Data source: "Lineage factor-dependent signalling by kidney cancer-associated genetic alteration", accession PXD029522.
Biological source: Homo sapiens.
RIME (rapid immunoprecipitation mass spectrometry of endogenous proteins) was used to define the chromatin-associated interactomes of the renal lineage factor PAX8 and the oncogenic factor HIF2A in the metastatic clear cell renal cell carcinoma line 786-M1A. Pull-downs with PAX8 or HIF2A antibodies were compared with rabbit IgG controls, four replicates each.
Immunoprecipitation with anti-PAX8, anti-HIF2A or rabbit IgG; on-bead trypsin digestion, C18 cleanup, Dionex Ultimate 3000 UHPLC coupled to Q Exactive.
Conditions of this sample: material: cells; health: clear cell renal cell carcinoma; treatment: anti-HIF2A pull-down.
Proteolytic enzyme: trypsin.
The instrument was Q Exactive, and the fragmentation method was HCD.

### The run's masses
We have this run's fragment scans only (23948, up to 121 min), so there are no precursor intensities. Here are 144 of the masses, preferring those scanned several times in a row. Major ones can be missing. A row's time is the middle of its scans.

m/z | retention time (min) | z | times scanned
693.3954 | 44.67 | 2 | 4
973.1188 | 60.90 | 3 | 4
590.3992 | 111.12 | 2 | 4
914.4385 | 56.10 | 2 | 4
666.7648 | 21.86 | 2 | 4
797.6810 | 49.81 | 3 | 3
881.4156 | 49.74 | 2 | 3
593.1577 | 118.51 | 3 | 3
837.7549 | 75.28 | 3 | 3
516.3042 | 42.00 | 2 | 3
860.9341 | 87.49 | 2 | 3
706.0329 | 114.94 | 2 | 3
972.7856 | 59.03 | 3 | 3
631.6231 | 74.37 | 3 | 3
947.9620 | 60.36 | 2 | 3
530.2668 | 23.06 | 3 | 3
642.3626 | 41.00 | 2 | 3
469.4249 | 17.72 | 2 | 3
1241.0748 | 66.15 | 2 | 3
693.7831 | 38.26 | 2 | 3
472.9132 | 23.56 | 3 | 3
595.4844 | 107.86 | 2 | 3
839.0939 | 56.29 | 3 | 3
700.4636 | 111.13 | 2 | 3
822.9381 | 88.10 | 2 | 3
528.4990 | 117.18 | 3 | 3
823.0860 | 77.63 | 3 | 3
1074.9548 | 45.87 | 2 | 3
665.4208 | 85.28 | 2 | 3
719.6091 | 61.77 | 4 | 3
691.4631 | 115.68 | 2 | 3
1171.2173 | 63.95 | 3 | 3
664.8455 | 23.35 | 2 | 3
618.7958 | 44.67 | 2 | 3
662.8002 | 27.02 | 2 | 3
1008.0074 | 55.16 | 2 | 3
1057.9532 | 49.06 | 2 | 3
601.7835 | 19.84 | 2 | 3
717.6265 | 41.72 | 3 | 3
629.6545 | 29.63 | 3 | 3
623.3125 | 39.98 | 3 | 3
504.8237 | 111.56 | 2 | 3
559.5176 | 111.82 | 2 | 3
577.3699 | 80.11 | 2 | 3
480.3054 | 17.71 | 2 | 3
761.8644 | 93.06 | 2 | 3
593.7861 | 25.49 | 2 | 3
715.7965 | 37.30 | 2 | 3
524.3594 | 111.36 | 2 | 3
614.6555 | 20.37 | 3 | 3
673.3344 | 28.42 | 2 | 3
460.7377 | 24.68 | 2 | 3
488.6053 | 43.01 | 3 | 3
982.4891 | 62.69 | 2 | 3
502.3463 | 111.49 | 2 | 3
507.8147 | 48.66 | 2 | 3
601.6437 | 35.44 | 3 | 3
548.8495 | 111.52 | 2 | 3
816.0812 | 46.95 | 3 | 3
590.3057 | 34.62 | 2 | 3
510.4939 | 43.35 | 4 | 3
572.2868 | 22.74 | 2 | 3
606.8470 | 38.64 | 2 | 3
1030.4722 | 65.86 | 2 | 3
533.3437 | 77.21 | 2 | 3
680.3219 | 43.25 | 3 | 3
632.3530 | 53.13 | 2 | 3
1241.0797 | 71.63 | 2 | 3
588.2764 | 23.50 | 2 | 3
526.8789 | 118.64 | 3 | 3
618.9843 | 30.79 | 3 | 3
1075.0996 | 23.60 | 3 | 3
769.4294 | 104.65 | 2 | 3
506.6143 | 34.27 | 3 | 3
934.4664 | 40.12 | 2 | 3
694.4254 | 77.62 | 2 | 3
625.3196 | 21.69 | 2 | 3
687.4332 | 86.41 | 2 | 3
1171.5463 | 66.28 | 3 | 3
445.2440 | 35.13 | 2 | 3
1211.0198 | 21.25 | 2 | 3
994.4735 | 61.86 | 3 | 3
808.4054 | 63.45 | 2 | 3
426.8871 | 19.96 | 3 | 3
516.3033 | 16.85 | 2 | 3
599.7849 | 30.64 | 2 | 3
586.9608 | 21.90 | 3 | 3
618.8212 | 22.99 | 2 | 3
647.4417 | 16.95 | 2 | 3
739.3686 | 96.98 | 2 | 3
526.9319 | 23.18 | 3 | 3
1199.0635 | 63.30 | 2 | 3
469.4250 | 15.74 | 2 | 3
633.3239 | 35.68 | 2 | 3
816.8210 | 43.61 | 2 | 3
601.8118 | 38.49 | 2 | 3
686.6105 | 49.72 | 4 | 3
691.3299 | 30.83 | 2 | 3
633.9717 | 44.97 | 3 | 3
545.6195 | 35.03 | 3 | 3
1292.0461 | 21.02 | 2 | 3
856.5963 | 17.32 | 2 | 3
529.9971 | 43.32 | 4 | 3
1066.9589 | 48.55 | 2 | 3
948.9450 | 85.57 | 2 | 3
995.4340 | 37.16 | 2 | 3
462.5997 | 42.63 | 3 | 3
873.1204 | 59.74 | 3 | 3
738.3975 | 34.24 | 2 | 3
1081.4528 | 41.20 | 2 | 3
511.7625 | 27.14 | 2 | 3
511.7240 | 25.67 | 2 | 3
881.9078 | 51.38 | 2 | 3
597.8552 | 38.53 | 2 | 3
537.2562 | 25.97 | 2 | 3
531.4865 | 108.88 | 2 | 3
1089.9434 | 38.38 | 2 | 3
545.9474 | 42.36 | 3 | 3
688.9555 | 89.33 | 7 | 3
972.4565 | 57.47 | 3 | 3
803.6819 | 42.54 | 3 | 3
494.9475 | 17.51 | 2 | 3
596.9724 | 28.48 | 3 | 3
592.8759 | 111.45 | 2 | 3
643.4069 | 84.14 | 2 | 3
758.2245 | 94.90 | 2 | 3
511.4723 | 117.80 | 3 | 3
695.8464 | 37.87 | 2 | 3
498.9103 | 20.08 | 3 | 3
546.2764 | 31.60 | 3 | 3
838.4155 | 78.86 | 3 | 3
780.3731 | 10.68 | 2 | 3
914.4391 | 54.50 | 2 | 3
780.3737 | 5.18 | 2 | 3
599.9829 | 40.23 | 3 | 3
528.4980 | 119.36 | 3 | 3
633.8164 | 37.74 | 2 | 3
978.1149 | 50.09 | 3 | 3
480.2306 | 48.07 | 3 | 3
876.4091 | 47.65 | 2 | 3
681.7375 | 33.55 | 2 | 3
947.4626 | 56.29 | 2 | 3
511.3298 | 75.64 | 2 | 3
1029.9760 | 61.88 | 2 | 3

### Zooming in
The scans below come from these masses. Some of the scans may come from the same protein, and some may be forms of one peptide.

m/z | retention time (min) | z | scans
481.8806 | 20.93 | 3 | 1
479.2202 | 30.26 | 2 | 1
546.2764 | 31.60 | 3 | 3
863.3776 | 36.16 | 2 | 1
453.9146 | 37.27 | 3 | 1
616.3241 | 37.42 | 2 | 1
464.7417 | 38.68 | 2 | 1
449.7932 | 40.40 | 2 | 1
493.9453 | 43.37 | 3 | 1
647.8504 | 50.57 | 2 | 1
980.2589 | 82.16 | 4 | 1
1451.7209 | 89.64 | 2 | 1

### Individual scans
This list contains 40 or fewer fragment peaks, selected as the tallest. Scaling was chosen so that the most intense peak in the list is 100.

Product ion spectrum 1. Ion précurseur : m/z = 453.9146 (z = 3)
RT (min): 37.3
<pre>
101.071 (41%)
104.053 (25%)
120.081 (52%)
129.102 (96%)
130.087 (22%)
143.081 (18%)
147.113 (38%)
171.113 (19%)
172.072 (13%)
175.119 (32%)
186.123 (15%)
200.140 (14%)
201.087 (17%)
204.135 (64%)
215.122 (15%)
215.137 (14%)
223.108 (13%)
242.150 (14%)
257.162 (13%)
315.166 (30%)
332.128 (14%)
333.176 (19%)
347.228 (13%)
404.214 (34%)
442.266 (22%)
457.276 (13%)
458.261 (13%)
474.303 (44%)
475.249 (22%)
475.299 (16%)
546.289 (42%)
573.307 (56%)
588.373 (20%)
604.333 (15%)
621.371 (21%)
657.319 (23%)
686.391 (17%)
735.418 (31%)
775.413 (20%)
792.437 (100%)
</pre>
Peptide matches:
* KLEAMLQAAAEGK, probability 99%
Peaks accounted for: y1 at 147.113, y2 at 204.135, y3 at 333.176, y4 at 404.214, y5 at 475.249, y6 at 546.289, b4 at 442.266, b5 at 573.307, b6 at 686.391, y1-H2O at 129.102, y1-NH3 at 130.087, y2-H2O at 186.123, y3-H2O at 315.166, y7-NH3 at 657.319, int. EAM at 332.128, imm(Q) at 101.071, imm(M) at 104.053
Probable co-eluting peptide: IGNFSIVR [z=2] - b2 at 171.113, y1 at 175.119, y4 at 474.303, y5 at 621.371, y6 at 735.418, y7 at 792.437

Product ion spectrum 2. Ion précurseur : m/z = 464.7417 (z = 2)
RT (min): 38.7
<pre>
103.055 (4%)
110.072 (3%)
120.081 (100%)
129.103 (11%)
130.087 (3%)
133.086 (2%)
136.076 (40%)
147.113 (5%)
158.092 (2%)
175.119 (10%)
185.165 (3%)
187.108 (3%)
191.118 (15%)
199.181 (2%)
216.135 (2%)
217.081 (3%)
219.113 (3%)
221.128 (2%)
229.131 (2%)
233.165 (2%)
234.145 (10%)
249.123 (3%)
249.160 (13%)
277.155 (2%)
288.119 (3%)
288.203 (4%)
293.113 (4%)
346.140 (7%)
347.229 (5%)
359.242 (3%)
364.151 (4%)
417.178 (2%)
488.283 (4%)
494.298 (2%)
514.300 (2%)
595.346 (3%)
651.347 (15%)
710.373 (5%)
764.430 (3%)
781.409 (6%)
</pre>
Peptide matches:
* FADTFLSK, probability 99%
Peaks accounted for: y1 at 147.113, y2 at 234.145, y3 at 347.229, y4 at 494.298, y5 at 595.346, y6 at 710.373, y7 at 781.409, b2 at 219.113, y1-H2O at 129.103, y1-NH3 at 130.087, y2-H2O at 216.135, b4-H2O at 417.178, a2 at 191.118, int. DT at 217.081, int. TF-CO at 221.128, int. TF at 249.123, int. ADT at 288.119, int. DTF-H2O at 346.140, int. DTF at 364.151, imm(F) at 120.081

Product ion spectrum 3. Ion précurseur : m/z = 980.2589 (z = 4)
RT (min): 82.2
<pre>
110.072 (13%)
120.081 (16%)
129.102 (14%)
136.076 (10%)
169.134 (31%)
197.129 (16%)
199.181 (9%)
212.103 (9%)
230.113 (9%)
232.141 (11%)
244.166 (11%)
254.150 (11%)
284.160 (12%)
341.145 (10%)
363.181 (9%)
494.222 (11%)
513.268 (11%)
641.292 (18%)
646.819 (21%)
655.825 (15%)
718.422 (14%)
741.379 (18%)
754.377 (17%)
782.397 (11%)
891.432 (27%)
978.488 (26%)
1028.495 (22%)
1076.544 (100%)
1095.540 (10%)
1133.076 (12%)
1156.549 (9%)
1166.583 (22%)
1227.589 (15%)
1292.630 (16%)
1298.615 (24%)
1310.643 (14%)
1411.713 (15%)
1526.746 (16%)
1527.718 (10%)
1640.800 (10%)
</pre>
Peptide matches:
* EGTAMLLEHLAGSLASAIPVSTQLDIAAQHHLFMMGR selected as M+1, probability 99%
Peaks accounted for: y2 at 232.141, y3 at 363.181, y4 at 494.222, y5 at 641.292, y6 at 754.377, y7 at 891.432, y8 at 1028.495, y9 at 1156.549, y10 at 1227.589, y11 at 1298.615, y12 at 1411.713, y13 at 1526.746, y17(2+) at 978.488, y19(2+) at 1076.544, y20(2+) at 1133.076, b10 at 1095.540, b11 at 1166.583, b13 at 1310.643, b13(2+) at 655.825, b4-H2O at 341.145, b13-H2O at 1292.630, b13-H2O(2+) at 646.819, b16-H2O(2+) at 782.397, int. PV-CO at 169.134, int. PV at 197.129, int. TQ-H2O at 212.103, int. TQ at 230.113, int. PVS at 284.160, int. PVSTQ at 513.268, imm(H) at 110.072, imm(F) at 120.081

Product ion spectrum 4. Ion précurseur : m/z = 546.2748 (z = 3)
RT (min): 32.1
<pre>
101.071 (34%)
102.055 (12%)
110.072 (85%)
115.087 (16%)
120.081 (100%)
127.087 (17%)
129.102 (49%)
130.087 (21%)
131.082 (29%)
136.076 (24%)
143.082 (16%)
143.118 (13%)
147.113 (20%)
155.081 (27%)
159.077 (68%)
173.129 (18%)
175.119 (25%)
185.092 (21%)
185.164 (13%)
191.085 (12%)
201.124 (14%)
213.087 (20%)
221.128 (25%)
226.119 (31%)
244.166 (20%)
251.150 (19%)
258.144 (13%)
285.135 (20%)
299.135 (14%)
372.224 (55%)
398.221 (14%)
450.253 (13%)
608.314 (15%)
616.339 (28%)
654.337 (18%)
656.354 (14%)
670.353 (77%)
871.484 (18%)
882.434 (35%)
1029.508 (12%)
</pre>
Peptide matches:
* TGAQIHFPDPSNPQK, probability 90%
Peaks accounted for: y1 at 147.113, y3 at 372.224, y6 at 670.353, y8 at 882.434, y9 at 1029.508, b2 at 159.077, b6 at 608.314, y1-H2O at 129.102, y1-NH3 at 130.087, y2-NH3 at 258.144, a2 at 131.082, int. PS at 185.092, int. PD at 213.087, int. PQ at 226.119, int. IH at 251.150, int. HF at 285.135, int. PSN at 299.135, int. IHF at 398.221, imm(Q) at 101.071, imm(H) at 110.072, imm(F) at 120.081

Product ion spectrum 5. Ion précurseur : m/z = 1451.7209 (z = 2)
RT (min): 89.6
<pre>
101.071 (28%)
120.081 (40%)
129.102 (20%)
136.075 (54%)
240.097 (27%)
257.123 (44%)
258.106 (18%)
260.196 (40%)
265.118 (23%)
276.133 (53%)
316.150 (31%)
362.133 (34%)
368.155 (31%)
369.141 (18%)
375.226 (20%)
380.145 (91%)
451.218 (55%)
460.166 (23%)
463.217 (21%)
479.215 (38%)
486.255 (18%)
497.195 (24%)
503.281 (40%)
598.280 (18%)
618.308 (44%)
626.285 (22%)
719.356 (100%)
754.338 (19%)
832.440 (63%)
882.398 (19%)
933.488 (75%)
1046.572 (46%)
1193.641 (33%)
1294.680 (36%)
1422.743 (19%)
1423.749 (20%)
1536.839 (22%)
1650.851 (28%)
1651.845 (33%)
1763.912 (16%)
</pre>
Peptide matches:
* YTDVFQQQEIDLQTFLTLTDQDLK, probability 99%
Peaks accounted for: y2 at 260.196, y3 at 375.226, y4 at 503.281, y5 at 618.308, y6 at 719.356, y7 at 832.440, y8 at 933.488, y9 at 1046.572, y10 at 1193.641, y11 at 1294.680, y12 at 1422.743, y14 at 1650.851, b2 at 265.118, b3 at 380.145, b4 at 479.215, b5 at 626.285, b6 at 754.338, b7 at 882.398, y1-H2O at 129.102, y4-NH3 at 486.255, b3-H2O at 362.133, a4 at 451.218, int. QE-H2O at 240.097, int. QQ at 257.123, int. QE at 258.106, int. FQ at 276.133, int. TDV at 316.150, int. TDQD at 460.166, int. TDVF at 463.217, imm(Q) at 101.071, imm(F) at 120.081, imm(Y) at 136.075, y12+i at 1423.749, y14+i at 1651.845

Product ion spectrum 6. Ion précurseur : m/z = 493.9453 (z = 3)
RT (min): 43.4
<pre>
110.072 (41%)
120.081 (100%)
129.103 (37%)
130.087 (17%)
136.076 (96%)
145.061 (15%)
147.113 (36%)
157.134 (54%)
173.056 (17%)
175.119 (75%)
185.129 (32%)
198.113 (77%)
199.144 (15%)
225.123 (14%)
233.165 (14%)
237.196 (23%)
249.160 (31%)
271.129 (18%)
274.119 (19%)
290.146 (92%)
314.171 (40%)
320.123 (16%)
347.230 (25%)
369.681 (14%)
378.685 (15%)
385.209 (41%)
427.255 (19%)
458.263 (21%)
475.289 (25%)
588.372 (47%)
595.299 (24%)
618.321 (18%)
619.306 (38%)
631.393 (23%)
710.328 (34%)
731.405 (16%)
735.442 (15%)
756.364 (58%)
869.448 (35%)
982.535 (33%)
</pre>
Peptide matches:
* LAAK[Glutaryl]LIHTLDDR, probability 85%
* another sequence or form, probability 15%
Peaks accounted for: y1 at 175.119, y2 at 290.146, y5 at 619.306, y6 at 756.364, y6(2+) at 378.685, y7 at 869.448, y8 at 982.535, b2 at 185.129, y6-H2O(2+) at 369.681, a2 at 157.134, int. AAK[Glutaryl] at 385.209, int. AK[Glutaryl]L at 427.255, imm(H) at 110.072

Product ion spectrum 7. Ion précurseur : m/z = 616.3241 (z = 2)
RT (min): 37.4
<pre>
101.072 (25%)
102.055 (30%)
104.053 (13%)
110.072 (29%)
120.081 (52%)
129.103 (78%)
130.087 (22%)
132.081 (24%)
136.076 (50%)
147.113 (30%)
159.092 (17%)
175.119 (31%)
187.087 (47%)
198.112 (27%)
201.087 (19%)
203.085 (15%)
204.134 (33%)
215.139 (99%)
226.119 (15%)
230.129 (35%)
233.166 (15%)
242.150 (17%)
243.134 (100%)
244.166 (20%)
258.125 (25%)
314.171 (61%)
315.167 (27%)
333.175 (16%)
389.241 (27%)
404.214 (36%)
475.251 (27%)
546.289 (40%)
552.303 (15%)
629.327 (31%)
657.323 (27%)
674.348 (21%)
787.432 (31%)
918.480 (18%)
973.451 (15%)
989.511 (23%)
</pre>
Compared with scan 1, the neutral mass is about 128.09 Da lighter. Shared peaks include that scan's y1, y2, y3, y4, y5 and y6. Shifted by that mass: scan 1's b4 to 314.171 (b3 here).
Peptide matches:
* LEAMLQAAAEGK, probability 99%
Peaks accounted for: y1 at 147.113, y2 at 204.134, y3 at 333.175, y4 at 404.214, y5 at 475.251, y6 at 546.289, y7 at 674.348, y8 at 787.432, y9 at 918.480, y10 at 989.511, b2 at 243.134, b3 at 314.171, y1-H2O at 129.103, y1-NH3 at 130.087, y3-H2O at 315.167, y7-NH3 at 657.323, a2 at 215.139, int. EA at 201.087, int. AM at 203.085, int. LQ at 242.150, imm(Q) at 101.072, imm(E) at 102.055, imm(M) at 104.053

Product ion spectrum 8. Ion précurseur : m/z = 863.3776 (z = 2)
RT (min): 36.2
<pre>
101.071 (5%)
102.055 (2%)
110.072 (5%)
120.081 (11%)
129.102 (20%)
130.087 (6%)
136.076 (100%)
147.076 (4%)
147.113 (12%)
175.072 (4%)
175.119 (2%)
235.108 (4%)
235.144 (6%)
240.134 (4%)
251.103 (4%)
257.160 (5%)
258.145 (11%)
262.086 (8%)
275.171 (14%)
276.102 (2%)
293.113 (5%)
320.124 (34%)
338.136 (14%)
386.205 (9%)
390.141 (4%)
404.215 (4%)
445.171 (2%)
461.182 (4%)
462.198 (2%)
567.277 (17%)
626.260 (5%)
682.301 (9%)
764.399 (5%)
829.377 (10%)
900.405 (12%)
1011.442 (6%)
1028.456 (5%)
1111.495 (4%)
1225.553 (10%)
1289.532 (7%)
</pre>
Peptide matches:
* SSYVNM[Oxidation]QAFDYEQK, probability 99%
Peaks accounted for: y1 at 147.113, y2 at 275.171, y3 at 404.215, y4 at 567.277, y5 at 682.301, y6 at 829.377, y7 at 900.405, y8 at 1028.456, y10 at 1289.532, b2 at 175.072, b3 at 338.136, y1-H2O at 129.102, y1-NH3 at 130.087, y2-H2O at 257.160, y2-NH3 at 258.145, y3-H2O at 386.205, y8-NH3 at 1011.442, y10-CH4SO at 1225.553, b3-H2O at 320.124, a2 at 147.076, int. SY at 251.103, int. NM[Oxidation] at 262.086, int. M[Oxidation]Q at 276.102, int. YE at 293.113, int. NM[Oxidation]Q at 390.141, int. NM[Oxidation]QA at 461.182, int. QAFD at 462.198, imm(Q) at 101.071, imm(E) at 102.055, imm(F) at 120.081, imm(Y) at 136.076

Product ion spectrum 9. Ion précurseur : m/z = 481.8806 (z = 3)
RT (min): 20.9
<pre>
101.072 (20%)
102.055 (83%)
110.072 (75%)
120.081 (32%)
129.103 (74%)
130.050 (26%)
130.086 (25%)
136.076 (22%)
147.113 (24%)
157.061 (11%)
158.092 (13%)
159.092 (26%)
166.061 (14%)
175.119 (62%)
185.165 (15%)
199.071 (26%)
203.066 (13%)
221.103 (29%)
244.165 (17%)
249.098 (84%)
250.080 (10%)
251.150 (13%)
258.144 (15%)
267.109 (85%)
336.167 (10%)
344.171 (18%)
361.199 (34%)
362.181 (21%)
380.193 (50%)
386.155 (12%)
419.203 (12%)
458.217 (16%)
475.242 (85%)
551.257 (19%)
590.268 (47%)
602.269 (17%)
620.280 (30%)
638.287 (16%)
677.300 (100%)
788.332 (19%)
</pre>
Peptide matches:
* EHLGGGSESDNWR, probability 99%
Peaks accounted for: y1 at 175.119, y2 at 361.199, y3 at 475.242, y4 at 590.268, y5 at 677.300, b2 at 267.109, b3 at 380.193, b6 at 551.257, b7 at 638.287, y1-NH3 at 158.092, y2-NH3 at 344.171, y3-NH3 at 458.217, y6-H2O at 788.332, b2-H2O at 249.098, b3-H2O at 362.181, b4-H2O at 419.203, b7-H2O at 620.280, a1 at 102.055, int. SD at 203.066, int. HL at 251.150, imm(H) at 110.072, imm(W) at 159.092

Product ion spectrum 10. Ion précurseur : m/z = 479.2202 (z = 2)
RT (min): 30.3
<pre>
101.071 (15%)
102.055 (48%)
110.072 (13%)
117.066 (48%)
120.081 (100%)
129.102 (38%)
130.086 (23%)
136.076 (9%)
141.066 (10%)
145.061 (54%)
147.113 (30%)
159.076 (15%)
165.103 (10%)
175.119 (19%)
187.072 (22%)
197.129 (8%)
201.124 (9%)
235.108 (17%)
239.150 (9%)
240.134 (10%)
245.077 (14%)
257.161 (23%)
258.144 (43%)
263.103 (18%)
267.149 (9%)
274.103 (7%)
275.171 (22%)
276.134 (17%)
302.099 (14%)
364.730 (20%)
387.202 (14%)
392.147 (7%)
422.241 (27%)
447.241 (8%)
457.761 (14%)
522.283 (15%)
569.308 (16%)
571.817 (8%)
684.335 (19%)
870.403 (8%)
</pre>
Peptide matches:
* SGEDFFQK, probability 99%
Peaks accounted for: y1 at 147.113, y2 at 275.171, y3 at 422.241, y4 at 569.308, y5 at 684.335, y7 at 870.403, b2 at 145.061, b3 at 274.103, y1-H2O at 129.102, y1-NH3 at 130.086, y2-H2O at 257.161, y2-NH3 at 258.144, a2 at 117.066, int. GE-CO at 159.076, int. GE at 187.072, int. DF-CO at 235.108, int. ED at 245.077, int. DF at 263.103, int. FQ at 276.134, int. GED at 302.099, int. EDF at 392.147, imm(Q) at 101.071, imm(E) at 102.055, imm(F) at 120.081

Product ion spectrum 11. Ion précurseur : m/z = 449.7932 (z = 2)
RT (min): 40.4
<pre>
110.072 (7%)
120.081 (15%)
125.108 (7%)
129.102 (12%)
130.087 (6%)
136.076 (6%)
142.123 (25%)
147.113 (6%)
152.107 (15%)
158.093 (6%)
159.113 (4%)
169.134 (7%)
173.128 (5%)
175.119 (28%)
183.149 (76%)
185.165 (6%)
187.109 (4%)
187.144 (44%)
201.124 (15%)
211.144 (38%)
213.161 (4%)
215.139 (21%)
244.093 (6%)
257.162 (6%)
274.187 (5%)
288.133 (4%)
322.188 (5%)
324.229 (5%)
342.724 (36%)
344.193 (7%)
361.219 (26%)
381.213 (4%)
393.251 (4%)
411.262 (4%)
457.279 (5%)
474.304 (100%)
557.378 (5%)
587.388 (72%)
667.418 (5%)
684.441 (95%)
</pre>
Peptide matches:
* LTPLLSVR, probability 99%
Peaks accounted for: y1 at 175.119, y2 at 274.187, y3 at 361.219, y4 at 474.304, y5 at 587.388, y6 at 684.441, y6(2+) at 342.724, y7(2+) at 393.251, b2 at 215.139, y1-NH3 at 158.093, y2-NH3 at 257.162, y3-NH3 at 344.193, y4-NH3 at 457.279, y6-NH3 at 667.418, a2 at 187.144, int. SV-CO at 159.113, int. LS-CO at 173.128, int. PL-CO at 183.149, int. SV at 187.109, int. LS at 201.124, int. PL at 211.144, int. PLL at 324.229, int. PLLS at 411.262

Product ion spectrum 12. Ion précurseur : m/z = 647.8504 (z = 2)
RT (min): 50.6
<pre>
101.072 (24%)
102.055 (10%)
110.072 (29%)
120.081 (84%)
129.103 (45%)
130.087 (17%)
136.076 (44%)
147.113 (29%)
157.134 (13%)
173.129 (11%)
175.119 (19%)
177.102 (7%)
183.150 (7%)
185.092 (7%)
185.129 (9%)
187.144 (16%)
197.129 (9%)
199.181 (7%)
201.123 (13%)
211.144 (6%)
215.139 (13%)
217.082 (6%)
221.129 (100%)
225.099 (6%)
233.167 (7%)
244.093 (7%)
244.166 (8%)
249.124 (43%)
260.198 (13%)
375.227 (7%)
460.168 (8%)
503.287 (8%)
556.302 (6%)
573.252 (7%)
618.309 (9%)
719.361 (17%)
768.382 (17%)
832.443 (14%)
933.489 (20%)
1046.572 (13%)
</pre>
Against scan 5, this peptide measures about 1607.74 Da lighter. Recurring here: scan 5's y2, y3, y4, y5, y6, y7, y8 and y9.
Peptide matches:
* TFLTLTDQDLK, probability 99%
Peaks accounted for: y1 at 147.113, y2 at 260.198, y3 at 375.227, y4 at 503.287, y5 at 618.309, y6 at 719.361, y7 at 832.443, y8 at 933.489, y9 at 1046.572, b2 at 249.124, y1-H2O at 129.103, y1-NH3 at 130.087, a2 at 221.129, int. LT-CO at 187.144, int. LT-H2O at 197.129, int. LT at 215.139, int. TD at 217.082, int. DQ at 244.093, int. TDQD at 460.168, imm(Q) at 101.072, imm(F) at 120.081

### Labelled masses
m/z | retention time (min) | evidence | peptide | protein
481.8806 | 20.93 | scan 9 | EHLGGGSESDNWR | BICC1
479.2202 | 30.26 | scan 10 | SGEDFFQK | BICC1
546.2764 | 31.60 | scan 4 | TGAQIHFPDPSNPQK | BICC1
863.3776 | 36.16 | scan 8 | SSYVNM[Oxidation]QAFDYEQK | BICC1
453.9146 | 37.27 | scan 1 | KLEAMLQAAAEGK | BICC1
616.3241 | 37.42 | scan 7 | LEAMLQAAAEGK | BICC1
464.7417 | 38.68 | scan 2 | FADTFLSK | -
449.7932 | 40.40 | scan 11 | LTPLLSVR | SRRT
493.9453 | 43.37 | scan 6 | LAAK[Glutaryl]LIHTLDDR | SRRT
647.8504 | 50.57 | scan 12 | TFLTLTDQDLK | BICC1
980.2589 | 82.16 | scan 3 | EGTAMLLEHLAGSLASAIPVSTQLDIAAQHHLFMMGR selected as M+1 | BICC1
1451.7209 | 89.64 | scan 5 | YTDVFQQQEIDLQTFLTLTDQDLK | BICC1

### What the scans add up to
- Scans 1, 3, 4, 5, 7, 8, 9, 10 and 12: 9 peptides of Protein bicaudal C homolog 1 (BICC1, Q9H694). These scans cover residues 57-69, 72-79, 266-302, 314-328, 721-734, 805-817 and 890-913 of its 974 residues.
- Scans 6 and 11: 2 peptides of Serrate RNA effector molecule homolog (SRRT, Q9BXP5). These scans cover residues 523-534 and 670-677 of its 876 residues.